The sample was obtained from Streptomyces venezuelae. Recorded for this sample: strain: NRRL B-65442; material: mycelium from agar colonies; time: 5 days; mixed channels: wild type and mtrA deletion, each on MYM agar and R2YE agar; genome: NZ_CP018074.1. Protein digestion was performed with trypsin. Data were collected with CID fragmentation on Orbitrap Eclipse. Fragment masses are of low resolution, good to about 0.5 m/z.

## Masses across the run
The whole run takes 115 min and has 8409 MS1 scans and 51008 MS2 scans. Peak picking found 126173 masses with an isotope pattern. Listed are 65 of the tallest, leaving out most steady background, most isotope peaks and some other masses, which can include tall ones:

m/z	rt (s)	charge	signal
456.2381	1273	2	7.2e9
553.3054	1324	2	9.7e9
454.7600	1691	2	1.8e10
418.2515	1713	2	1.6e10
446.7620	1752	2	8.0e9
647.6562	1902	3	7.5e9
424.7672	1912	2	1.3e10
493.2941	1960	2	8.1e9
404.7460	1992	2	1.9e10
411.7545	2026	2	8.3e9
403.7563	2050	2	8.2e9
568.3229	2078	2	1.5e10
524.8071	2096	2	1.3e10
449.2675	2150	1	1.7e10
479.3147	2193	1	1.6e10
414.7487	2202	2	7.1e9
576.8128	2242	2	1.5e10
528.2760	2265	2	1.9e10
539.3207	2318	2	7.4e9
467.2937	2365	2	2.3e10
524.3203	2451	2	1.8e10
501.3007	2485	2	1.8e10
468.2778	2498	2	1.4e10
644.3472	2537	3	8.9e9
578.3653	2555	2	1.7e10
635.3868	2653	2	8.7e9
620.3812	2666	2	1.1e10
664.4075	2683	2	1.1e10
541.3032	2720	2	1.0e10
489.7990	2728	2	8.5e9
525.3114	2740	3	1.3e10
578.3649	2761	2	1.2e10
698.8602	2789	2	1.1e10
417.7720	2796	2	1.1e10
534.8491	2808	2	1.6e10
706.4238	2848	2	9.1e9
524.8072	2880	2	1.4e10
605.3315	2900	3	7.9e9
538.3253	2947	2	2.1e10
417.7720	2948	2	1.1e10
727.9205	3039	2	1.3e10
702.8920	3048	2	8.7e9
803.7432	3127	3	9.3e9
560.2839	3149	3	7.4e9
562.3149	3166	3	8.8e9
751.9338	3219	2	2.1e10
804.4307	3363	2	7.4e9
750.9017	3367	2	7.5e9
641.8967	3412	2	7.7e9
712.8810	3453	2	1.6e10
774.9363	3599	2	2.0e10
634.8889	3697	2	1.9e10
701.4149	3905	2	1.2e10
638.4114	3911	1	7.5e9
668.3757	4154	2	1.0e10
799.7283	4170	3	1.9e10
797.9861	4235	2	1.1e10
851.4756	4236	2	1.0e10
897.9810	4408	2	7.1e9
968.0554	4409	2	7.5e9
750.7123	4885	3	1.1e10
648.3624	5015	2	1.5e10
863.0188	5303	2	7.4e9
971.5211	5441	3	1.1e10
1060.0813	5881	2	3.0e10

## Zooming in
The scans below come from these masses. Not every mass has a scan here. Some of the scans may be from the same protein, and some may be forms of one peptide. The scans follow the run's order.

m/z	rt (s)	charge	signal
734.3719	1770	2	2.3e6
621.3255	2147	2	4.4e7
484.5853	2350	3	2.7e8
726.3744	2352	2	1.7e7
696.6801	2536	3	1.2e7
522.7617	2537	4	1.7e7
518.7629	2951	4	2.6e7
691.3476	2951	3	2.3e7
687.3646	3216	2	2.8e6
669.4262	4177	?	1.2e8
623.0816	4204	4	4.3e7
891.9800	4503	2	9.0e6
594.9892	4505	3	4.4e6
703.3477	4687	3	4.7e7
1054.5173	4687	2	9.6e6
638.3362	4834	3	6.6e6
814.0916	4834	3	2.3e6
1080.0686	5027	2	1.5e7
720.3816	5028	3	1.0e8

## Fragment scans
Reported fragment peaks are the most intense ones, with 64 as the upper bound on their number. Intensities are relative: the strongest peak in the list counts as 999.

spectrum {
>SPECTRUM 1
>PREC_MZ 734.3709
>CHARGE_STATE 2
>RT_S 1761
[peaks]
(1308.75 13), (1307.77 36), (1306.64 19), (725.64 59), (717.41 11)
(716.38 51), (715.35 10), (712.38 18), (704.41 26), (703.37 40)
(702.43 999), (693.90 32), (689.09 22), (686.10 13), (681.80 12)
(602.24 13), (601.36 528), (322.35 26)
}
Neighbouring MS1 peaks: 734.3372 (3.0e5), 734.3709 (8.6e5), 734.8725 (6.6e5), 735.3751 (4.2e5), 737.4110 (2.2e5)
Marked peaks: 322.35 = y2, 725.64 = parent-H2O²⁺
Peptide candidates:
1. [+304.2071]-TTTC[+57.0215]QLHM[+15.9949]R: 0.60

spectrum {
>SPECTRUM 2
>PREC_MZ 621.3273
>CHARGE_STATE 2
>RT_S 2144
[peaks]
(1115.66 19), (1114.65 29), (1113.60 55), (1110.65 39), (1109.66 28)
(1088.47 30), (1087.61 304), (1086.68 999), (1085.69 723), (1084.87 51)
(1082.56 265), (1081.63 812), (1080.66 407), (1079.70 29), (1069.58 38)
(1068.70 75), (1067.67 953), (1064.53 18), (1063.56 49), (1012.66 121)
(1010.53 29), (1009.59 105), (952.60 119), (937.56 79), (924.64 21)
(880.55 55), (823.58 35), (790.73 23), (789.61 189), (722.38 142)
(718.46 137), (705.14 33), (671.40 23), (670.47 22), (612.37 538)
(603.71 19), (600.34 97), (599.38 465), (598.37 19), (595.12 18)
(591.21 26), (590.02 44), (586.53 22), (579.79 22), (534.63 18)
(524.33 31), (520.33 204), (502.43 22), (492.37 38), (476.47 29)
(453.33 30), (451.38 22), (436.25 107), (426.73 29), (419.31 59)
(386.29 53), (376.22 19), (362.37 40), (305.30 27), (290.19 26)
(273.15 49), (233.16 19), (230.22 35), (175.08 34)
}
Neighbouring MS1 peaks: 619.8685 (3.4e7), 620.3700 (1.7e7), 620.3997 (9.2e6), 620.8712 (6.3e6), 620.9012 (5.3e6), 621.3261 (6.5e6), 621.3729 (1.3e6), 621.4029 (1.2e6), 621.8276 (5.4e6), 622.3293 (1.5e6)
Marked peaks: 175.08 = y1, 273.15 = y2-NH3, 290.19 = y2, 362.37 = b1, 419.31 = b2, 436.25 = y3-NH3, 453.33 = y3, 492.37 = a3, 502.43 = b3-H2O, 520.33 = b3, 524.33 = y4, 599.38 = b4-H2O, 600.34 = b4-H2O isotope, 612.37 = parent-H2O²⁺, 718.46 = b5, 722.38 = y6, 789.61 = b6, 790.73 = b6 isotope, 823.58 = y7, 880.55 = y8, 924.64 = a7, 952.60 = b7, 1067.67 = b8, 1068.70 = b8 isotope
Peptide candidates:
1. [+304.2071]-GGTPTAYDR: 0.99

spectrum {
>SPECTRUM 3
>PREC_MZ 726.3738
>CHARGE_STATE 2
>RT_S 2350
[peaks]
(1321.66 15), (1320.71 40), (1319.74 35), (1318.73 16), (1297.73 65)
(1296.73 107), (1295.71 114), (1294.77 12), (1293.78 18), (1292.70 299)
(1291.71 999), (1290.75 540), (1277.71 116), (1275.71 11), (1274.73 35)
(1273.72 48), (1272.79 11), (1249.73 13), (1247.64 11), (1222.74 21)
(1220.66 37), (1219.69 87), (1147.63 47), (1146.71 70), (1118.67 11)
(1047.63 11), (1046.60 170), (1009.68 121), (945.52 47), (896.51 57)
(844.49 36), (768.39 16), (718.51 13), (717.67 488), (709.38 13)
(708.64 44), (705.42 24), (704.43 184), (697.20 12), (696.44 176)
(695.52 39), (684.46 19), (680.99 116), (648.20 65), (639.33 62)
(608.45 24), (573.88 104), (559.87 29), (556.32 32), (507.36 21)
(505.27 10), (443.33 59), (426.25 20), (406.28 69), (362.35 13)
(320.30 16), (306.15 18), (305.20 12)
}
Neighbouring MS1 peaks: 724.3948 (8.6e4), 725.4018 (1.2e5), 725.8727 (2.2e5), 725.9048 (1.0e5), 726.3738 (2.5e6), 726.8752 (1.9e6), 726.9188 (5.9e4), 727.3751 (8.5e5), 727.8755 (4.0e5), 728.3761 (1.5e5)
Marked peaks: 406.28 = b1, 443.33 = y3, 507.36 = b2, 556.32 = y4, 573.88 = b7²⁺, 608.45 = b3, 717.67 = parent-H2O²⁺, 844.49 = y6, 896.51 = b5, 945.52 = y7, 1009.68 = b6, 1046.60 = y8, 1047.63 = y8 isotope, 1146.71 = b7, 1147.63 = b7 isotope, 1277.71 = b8
Peptide candidates:
1. [+304.2071]-TTTC[+57.0215]QLHMR: 0.99

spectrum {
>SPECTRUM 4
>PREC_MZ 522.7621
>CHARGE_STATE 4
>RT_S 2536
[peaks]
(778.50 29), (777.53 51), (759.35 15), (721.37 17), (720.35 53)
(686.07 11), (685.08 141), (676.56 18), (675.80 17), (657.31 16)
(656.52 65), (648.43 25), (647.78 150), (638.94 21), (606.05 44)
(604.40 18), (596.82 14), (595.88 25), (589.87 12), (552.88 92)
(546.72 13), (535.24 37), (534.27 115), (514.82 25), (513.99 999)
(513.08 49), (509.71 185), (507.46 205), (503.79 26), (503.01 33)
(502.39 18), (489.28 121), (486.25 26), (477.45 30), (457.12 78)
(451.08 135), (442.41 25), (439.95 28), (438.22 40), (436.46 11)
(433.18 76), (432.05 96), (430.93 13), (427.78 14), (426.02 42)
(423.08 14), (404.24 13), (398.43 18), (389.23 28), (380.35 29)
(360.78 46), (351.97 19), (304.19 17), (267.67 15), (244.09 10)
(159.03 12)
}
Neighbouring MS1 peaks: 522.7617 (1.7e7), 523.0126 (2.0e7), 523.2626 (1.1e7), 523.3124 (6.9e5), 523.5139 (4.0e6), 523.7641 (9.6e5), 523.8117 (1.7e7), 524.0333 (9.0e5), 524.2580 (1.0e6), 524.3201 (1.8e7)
Marked peaks: 360.78 = y5²⁺, 389.23 = y6²⁺, 432.05 = b10-H2O³⁺, 442.41 = b1, 451.08 = b11-H2O³⁺, 477.45 = b6²⁺, 509.71 = y9-H2O²⁺, 534.27 = y4, 535.24 = y4 isotope, 552.88 = b13³⁺, 606.05 = b9²⁺, 647.78 = b10-H2O²⁺ or b10-NH3²⁺, 656.52 = b10²⁺, 685.08 = b11²⁺, 720.35 = y5, 721.37 = y5 isotope, 777.53 = y6, 778.50 = y6 isotope
Peptide candidates:
1. [+304.2071]-HGM[+15.9949]HAVVGTTGWTEER: 0.98

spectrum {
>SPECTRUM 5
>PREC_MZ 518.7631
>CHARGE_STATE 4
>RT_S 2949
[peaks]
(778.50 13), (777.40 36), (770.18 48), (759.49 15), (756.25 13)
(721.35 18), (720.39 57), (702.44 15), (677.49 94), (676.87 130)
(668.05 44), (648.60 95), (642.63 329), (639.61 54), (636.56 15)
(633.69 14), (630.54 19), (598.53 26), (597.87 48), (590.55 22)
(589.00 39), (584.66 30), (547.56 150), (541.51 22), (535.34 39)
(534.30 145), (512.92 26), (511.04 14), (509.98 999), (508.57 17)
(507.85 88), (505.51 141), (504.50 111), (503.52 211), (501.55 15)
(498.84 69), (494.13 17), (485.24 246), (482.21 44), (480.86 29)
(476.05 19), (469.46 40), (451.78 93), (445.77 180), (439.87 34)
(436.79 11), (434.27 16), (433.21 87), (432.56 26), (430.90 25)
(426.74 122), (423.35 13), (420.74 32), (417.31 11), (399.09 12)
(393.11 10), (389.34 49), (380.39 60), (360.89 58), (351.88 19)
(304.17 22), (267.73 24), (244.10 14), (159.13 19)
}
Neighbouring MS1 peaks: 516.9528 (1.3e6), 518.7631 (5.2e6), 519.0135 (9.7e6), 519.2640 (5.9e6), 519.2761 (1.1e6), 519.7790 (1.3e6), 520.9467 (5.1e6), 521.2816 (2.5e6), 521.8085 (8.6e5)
Against scan 4, the neutral mass is about 16.00 Da lighter. The peaks in common include scan 4's y4, y5, y6 and y6²⁺. Shifted by that mass, divided by the ion's charge: that scan's b6²⁺ to 469.46, b9²⁺ to 597.87, b10²⁺ to 648.60, b11²⁺ to 676.87.
Marked peaks: 267.73 = y4²⁺, 304.17 = y2, 389.34 = y6²⁺, 433.21 = y3, 434.27 = y3 isotope, 439.87 = y7²⁺, 451.78 = b11³⁺, 469.46 = b6²⁺, 509.98 = y9-H2O²⁺ or b7-H2O²⁺, 534.30 = y4, 535.34 = y4 isotope, 547.56 = b8²⁺ or b13³⁺, 597.87 = b9²⁺, 648.60 = b10²⁺, 676.87 = b11²⁺, 720.39 = y5, 721.35 = y5 isotope, 770.18 = b12²⁺, 777.40 = y6, 778.50 = y6 isotope
Peptide candidates:
1. [+304.2071]-HGMHAVVGTTGWTEER: 0.99

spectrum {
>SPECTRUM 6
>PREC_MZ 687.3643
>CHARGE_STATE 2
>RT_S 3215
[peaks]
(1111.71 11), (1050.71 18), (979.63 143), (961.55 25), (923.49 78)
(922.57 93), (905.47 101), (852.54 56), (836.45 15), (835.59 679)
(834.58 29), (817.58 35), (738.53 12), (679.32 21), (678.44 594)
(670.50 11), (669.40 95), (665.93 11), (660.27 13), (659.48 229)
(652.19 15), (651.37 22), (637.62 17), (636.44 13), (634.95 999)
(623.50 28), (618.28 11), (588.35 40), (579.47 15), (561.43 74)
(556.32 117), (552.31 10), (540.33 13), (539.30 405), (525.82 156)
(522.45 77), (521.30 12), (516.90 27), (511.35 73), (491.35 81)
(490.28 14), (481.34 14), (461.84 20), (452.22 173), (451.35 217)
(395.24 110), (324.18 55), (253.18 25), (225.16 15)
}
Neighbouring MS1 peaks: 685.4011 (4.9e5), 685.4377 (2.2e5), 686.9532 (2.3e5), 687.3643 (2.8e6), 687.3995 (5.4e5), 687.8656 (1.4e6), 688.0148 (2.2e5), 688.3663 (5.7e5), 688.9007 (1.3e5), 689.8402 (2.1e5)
Marked peaks: 451.35 = y3, 511.35 = a2, 539.30 = b2, 540.33 = b2 isotope, 678.44 = parent-H2O²⁺, 817.58 = y6-H2O, 835.59 = y6, 836.45 = y6 isotope, 905.47 = b5-H2O or y7-NH3, 922.57 = y7, 923.49 = b5
Peptide candidates:
1. [+304.2071]-M[+15.9949]SPTWYLR: 0.70

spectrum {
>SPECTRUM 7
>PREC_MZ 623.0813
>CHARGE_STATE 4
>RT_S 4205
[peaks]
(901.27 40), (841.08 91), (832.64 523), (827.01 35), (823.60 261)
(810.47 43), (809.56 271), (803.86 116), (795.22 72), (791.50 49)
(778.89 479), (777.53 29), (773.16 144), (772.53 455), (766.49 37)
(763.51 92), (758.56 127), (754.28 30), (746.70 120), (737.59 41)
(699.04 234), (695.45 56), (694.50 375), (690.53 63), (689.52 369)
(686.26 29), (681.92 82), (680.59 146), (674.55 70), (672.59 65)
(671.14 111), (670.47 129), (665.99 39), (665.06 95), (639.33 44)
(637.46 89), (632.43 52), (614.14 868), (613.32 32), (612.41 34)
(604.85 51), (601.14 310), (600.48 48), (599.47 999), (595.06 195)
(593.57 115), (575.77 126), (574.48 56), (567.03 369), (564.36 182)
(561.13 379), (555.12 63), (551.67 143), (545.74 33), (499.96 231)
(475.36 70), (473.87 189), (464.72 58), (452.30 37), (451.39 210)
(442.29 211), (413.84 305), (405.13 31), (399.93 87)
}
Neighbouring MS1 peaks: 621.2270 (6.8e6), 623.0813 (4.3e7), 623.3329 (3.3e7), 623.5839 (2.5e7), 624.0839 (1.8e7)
Marked peaks: 413.84 = b5²⁺, 442.29 = b6²⁺, 451.39 = y1, 452.30 = y1 isotope, 473.87 = y5²⁺, 475.36 = b2, 499.96 = b7²⁺, 561.13 = b13³⁺, 564.36 = b8²⁺, 574.48 = b3, 599.47 = b14³⁺, 601.14 = y13³⁺, 614.14 = b9²⁺, 632.43 = y8²⁺, 637.46 = y2, 670.47 = b10²⁺, 680.59 = b16³⁺, 681.92 = y9²⁺, 689.52 = b4, 690.53 = b4 isotope, 694.50 = y3, 695.45 = y3 isotope, 699.04 = b11²⁺, 746.70 = y10²⁺, 763.51 = b12-H2O²⁺, 772.53 = b12²⁺, 791.50 = y4-H2O, 803.86 = y11²⁺, 809.56 = y4, 810.47 = y4 isotope, 832.64 = y12²⁺, 841.08 = b13²⁺, 901.27 = y13²⁺
Peptide candidates:
1. [+304.2071]-AVVDHGDEVIGFHDGWK[+304.2071]: 0.99

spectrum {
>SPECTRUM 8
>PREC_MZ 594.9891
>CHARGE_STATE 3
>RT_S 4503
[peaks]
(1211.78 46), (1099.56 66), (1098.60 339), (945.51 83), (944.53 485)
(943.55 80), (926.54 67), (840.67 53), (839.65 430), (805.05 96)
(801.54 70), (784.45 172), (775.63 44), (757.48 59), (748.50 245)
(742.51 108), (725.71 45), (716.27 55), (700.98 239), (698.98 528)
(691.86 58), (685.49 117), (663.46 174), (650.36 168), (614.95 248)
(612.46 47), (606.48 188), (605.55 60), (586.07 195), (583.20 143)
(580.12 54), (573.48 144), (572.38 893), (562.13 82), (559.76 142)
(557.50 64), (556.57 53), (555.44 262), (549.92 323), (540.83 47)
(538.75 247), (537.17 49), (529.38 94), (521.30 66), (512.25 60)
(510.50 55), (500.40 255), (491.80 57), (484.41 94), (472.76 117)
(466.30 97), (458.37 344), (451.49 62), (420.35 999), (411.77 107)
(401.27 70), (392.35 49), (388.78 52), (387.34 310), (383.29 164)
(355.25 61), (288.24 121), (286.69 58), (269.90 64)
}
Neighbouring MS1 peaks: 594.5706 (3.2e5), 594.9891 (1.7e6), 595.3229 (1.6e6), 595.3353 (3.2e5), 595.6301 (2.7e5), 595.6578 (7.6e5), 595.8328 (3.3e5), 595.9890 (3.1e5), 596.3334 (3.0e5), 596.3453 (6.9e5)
Marked peaks: 286.69 = y5²⁺, 288.24 = y2, 383.29 = b4, 387.34 = y3, 420.35 = y8²⁺, 458.37 = y4, 466.30 = b5-H2O, 472.76 = b10²⁺, 484.41 = b5, 500.40 = y9²⁺, 521.30 = b11²⁺, 540.83 = b12-H2O²⁺, 549.92 = b12²⁺, 555.44 = b6, 556.57 = b6 isotope, 572.38 = y5, 573.48 = y5 isotope, 606.48 = b13²⁺, 612.46 = b7, 614.95 = y12²⁺, 650.36 = y13²⁺, 663.46 = b14²⁺, 685.49 = y6, 691.86 = y14-H2O²⁺, 698.98 = b15²⁺, 700.98 = y14²⁺, 742.51 = y7, 748.50 = b16²⁺ or y15-H2O²⁺, 757.48 = y15²⁺, 784.45 = b9, 805.05 = b17²⁺, 839.65 = y8, 840.67 = y8 isotope, 926.54 = b10-H2O, 944.53 = b10, 945.51 = b10 isotope, 1098.60 = b12, 1099.56 = b12 isotope
Peptide candidates:
1. IGVLTAGGDC[+57.0215]PGLNAVIR: 0.99

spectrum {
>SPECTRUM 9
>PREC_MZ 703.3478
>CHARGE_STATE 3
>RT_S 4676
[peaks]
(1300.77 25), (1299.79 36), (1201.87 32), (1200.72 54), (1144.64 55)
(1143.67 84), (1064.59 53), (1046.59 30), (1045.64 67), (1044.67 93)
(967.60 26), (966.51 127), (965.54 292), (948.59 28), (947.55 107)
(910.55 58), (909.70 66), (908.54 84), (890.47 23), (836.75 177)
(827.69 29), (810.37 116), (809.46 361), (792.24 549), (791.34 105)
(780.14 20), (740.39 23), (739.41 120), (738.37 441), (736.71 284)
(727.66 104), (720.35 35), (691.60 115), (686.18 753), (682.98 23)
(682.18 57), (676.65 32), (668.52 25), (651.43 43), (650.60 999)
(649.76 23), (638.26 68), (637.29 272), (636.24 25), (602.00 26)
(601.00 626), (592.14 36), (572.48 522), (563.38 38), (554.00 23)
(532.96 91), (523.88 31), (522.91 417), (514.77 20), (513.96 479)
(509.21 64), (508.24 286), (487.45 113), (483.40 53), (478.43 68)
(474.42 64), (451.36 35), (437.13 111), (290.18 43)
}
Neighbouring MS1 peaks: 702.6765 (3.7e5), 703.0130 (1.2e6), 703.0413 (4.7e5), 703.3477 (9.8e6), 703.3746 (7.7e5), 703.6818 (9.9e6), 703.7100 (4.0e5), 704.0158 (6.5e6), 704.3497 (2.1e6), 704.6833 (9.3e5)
Marked peaks: 290.18 = y2, 437.13 = y3, 483.40 = y9²⁺, 487.45 = b6²⁺, 508.24 = y4, 509.21 = y4 isotope, 522.91 = b7²⁺, 532.96 = y10²⁺, 563.38 = b8-H2O²⁺, 572.48 = b8²⁺, 601.00 = b9²⁺, 637.29 = y5, 638.26 = y5 isotope, 650.60 = b10²⁺, 686.18 = b11²⁺, 720.35 = y6-H2O, 727.66 = b12-H2O²⁺, 736.71 = b12²⁺, 738.37 = y6, 739.41 = y6 isotope, 791.34 = y7-H2O, 792.24 = b13-H2O²⁺, 809.46 = y7, 810.37 = y7 isotope, 836.75 = b14²⁺, 890.47 = y8-H2O, 908.54 = y8, 965.54 = y9, 966.51 = y9 isotope, 1044.67 = b7, 1045.64 = b7 isotope, 1064.59 = y10, 1143.67 = b8, 1144.64 = b8 isotope, 1200.72 = b9, 1201.87 = b9 isotope, 1299.79 = b10, 1300.77 = b10 isotope
Peptide candidates:
1. [+304.2071]-TFGFDTAVGVATEAM[+15.9949]DR: 0.99

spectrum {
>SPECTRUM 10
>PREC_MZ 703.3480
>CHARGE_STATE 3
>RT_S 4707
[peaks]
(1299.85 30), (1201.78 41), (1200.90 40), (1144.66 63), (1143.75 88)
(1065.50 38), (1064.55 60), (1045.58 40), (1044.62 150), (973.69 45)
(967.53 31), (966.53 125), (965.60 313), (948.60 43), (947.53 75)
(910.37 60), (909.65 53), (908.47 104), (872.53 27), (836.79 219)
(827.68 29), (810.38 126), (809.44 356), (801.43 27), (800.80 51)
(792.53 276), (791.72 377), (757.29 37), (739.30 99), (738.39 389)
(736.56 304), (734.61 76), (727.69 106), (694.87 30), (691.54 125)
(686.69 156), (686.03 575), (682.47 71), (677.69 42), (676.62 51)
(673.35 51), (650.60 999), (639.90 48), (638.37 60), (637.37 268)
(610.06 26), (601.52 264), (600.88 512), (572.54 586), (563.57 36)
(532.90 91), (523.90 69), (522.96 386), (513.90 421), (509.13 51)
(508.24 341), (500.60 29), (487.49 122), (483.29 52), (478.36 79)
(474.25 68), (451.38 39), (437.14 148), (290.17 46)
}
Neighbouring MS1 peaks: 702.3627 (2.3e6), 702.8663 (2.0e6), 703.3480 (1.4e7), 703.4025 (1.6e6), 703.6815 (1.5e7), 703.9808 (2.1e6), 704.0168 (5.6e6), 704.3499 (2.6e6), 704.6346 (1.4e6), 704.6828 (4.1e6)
Same precursor as scan 9. The peaks in common include scan 9's y5, y6, y7, y8, y9, y9²⁺, y10 and y10²⁺.
Marked peaks: 290.17 = y2, 437.14 = y3, 474.25 = y9-H2O²⁺, 483.29 = y9²⁺, 487.49 = b6²⁺, 508.24 = y4, 509.13 = y4 isotope, 522.96 = b7²⁺, 532.90 = y10²⁺, 572.54 = b8²⁺, 600.88 = b9²⁺, 637.37 = y5, 638.37 = y5 isotope, 650.60 = b10²⁺, 676.62 = y13²⁺, 686.03 = b11²⁺, 727.69 = b12-H2O²⁺, 736.56 = b12²⁺, 738.39 = y6, 739.30 = y6 isotope, 809.44 = y7, 810.38 = y7 isotope, 827.68 = b14-H2O²⁺, 836.79 = b14²⁺, 872.53 = b5, 908.47 = y8, 909.65 = y8 isotope, 947.53 = y9-H2O, 948.60 = y9-H2O isotope, 965.60 = y9, 966.53 = y9 isotope, 973.69 = b6, 1044.62 = b7, 1045.58 = b7 isotope, 1064.55 = y10, 1065.50 = y10 isotope, 1143.75 = b8, 1144.66 = b8 isotope, 1299.85 = b10
Peptide candidates:
1. [+304.2071]-TFGFDTAVGVATEAM[+15.9949]DR: 0.99

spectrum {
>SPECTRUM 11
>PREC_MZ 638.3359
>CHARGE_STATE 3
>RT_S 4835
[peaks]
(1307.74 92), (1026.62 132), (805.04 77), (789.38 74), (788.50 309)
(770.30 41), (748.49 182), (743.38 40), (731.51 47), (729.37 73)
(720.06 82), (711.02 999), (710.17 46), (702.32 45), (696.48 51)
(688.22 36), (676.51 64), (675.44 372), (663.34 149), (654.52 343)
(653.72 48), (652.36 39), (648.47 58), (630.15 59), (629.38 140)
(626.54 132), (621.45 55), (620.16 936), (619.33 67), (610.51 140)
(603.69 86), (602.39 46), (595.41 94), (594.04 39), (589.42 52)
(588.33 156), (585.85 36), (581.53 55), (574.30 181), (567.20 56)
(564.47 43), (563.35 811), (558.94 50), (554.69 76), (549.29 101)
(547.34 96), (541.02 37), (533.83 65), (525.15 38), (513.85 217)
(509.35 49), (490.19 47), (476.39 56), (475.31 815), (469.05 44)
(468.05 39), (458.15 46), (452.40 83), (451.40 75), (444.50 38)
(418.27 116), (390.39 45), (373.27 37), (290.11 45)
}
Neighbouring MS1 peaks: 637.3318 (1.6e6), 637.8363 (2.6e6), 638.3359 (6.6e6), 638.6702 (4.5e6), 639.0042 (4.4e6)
Marked peaks: 290.11 = y2, 418.27 = y3, 444.50 = y8²⁺, 475.31 = y4, 476.39 = y4 isotope, 513.85 = b6²⁺, 558.94 = y10²⁺, 563.35 = b7²⁺, 588.33 = y5, 589.42 = y5 isotope, 620.16 = b8²⁺, 654.52 = b9-H2O²⁺, 663.34 = b9²⁺, 675.44 = y6, 676.51 = y6 isotope, 696.48 = b3, 711.02 = b10-H2O²⁺, 720.06 = b10²⁺, 748.49 = b11²⁺, 788.50 = y7, 789.38 = y7 isotope, 1026.62 = b6, 1307.74 = b9-H2O
Peptide candidates:
1. [+304.2071]-YDLTNDVLSLGQDR: 0.99

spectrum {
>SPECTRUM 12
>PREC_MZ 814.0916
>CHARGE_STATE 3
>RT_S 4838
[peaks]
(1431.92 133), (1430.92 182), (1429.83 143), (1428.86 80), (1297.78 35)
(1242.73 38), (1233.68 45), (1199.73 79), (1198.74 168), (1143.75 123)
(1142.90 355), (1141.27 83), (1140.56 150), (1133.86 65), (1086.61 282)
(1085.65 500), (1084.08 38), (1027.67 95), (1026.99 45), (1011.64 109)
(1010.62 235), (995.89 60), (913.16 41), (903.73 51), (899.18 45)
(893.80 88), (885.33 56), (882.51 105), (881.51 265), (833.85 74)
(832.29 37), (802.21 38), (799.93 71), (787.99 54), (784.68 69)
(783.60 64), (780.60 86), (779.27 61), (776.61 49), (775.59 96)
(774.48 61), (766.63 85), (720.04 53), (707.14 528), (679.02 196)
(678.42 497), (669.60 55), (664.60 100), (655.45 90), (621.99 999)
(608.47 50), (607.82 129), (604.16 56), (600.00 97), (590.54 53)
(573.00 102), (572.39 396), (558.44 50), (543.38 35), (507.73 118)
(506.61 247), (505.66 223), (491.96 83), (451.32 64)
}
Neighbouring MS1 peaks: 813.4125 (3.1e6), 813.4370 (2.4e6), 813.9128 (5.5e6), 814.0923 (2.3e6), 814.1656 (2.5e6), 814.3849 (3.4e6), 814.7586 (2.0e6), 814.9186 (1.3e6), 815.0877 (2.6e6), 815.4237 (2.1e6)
Marked peaks: 451.32 = y1, 543.38 = y7²⁺, 572.39 = b8²⁺, 590.54 = b3, 600.00 = y8²⁺, 621.99 = b9²⁺, 655.45 = y3, 669.60 = b10-H2O²⁺, 678.42 = b10²⁺, 707.14 = b11²⁺, 766.63 = b5-H2O, 780.60 = b12²⁺, 784.68 = b5, 881.51 = y5, 882.51 = y5 isotope, 893.80 = b14²⁺, 913.16 = b15-H2O²⁺, 995.89 = b16²⁺, 1010.62 = y6-H2O, 1011.64 = y6-H2O isotope, 1085.65 = y7, 1086.61 = y7 isotope, 1198.74 = y8, 1199.73 = y8 isotope, 1242.73 = b9, 1297.78 = y9
Peptide candidates:
1. [+304.2071]-ALTGHDDEVIGFED[-18.0106]GFK[+304.2071]: 0.50
2. [+304.2071]-ALTGHDDEVIGFE[-18.0106]DGFK[+304.2071]: 0.35
The site of the modification is ambiguous.

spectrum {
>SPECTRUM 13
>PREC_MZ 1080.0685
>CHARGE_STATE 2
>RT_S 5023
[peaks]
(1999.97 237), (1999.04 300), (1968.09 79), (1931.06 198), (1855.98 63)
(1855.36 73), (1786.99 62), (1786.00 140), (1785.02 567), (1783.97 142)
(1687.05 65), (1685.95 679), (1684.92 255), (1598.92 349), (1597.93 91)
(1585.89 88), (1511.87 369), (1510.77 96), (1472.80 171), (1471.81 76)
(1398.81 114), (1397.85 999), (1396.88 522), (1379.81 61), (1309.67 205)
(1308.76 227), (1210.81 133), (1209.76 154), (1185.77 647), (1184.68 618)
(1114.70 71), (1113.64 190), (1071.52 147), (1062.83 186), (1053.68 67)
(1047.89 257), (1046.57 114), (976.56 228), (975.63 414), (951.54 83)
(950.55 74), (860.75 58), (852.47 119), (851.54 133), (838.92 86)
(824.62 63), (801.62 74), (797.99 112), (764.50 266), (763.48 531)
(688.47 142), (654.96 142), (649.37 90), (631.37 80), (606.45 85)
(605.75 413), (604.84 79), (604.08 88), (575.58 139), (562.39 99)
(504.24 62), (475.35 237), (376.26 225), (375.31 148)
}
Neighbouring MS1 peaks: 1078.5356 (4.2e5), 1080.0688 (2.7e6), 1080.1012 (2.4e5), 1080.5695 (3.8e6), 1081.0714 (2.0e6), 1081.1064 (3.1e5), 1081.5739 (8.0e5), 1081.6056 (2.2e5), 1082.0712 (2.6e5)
Marked peaks: 375.31 = y3, 376.26 = b1, 475.35 = b2, 504.24 = y4, 562.39 = b3, 631.37 = b4-H2O, 649.37 = b4, 688.47 = y6, 763.48 = b5, 764.50 = b5 isotope, 851.54 = y7, 950.55 = y8, 975.63 = b7, 976.56 = b7 isotope, 1046.57 = b8, 1113.64 = y9, 1114.70 = y9 isotope, 1184.68 = y10, 1209.76 = b9, 1210.81 = b9 isotope, 1308.76 = b10, 1309.67 = b10 isotope, 1379.81 = y12-NH3, 1396.88 = y12, 1471.81 = b11, 1510.77 = y13, 1597.93 = y14, 1684.92 = y15, 1783.97 = y16, 1785.02 = b14, 1786.00 = b14 isotope, 1968.09 = b16-NH3
Peptide candidates:
1. [+304.2071]-AVSSNPDAYVYLAESIR: 0.99

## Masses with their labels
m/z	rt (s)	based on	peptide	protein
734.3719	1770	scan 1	[+304.2071]-TTTC[+57.0215]QLHM[+15.9949]R (uncertain)	Succinate dehydrogenase/fumarate reductase iron-sulfur subunit (A0A5P2AQ32), if the peptide is right
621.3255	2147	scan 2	[+304.2071]-GGTPTAYDR	pfkA
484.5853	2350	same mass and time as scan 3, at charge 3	[+304.2071]-TTTC[+57.0215]QLHMR	Succinate dehydrogenase/fumarate reductase iron-sulfur subunit (A0A5P2AQ32)
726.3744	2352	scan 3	[+304.2071]-TTTC[+57.0215]QLHMR	Succinate dehydrogenase/fumarate reductase iron-sulfur subunit (A0A5P2AQ32)
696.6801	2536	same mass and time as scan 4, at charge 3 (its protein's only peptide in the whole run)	[+304.2071]-HGM[+15.9949]HAVVGTTGWTEER	dapB (rests on one peptide)
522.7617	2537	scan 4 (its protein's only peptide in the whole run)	[+304.2071]-HGM[+15.9949]HAVVGTTGWTEER	dapB (rests on one peptide)
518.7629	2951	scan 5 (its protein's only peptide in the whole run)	[+304.2071]-HGMHAVVGTTGWTEER	dapB (rests on one peptide)
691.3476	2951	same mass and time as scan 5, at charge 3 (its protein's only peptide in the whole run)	[+304.2071]-HGMHAVVGTTGWTEER	dapB (rests on one peptide)
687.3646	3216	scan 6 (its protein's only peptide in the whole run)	[+304.2071]-M[+15.9949]SPTWYLR (uncertain)	Heparinase (A0A5P2C8W2), if the peptide is right (rests on one peptide)
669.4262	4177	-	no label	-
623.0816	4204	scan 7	[+304.2071]-AVVDHGDEVIGFHDGWK[+304.2071]	a variant or close relative of pfkA
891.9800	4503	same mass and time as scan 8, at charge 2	IGVLTAGGDC[+57.0215]PGLNAVIR	pfkA
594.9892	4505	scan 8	IGVLTAGGDC[+57.0215]PGLNAVIR	pfkA
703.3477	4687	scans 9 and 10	[+304.2071]-TFGFDTAVGVATEAM[+15.9949]DR	pfkA
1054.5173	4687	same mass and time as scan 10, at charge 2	[+304.2071]-TFGFDTAVGVATEAM[+15.9949]DR	pfkA
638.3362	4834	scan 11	[+304.2071]-YDLTNDVLSLGQDR	menG
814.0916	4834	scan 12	[+304.2071]-ALTGHDDEVIGFED[-18.0106]GFK[+304.2071] (site uncertain)	pfkA
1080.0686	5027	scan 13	[+304.2071]-AVSSNPDAYVYLAESIR	menG
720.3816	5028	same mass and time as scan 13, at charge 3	[+304.2071]-AVSSNPDAYVYLAESIR	menG

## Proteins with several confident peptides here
- Scans 2, 7, 8, 9, 10 and 12: 5 peptides of ATP-dependent 6-phosphofructokinase (pfkA, A0A5P2AN87) or of its close relatives.
- Scans 11 and 13: 2 peptides of Demethylmenaquinone methyltransferase (menG, A0A5P2AWF8). These scans cover residues 24-37 and 176-192 of its 231 residues.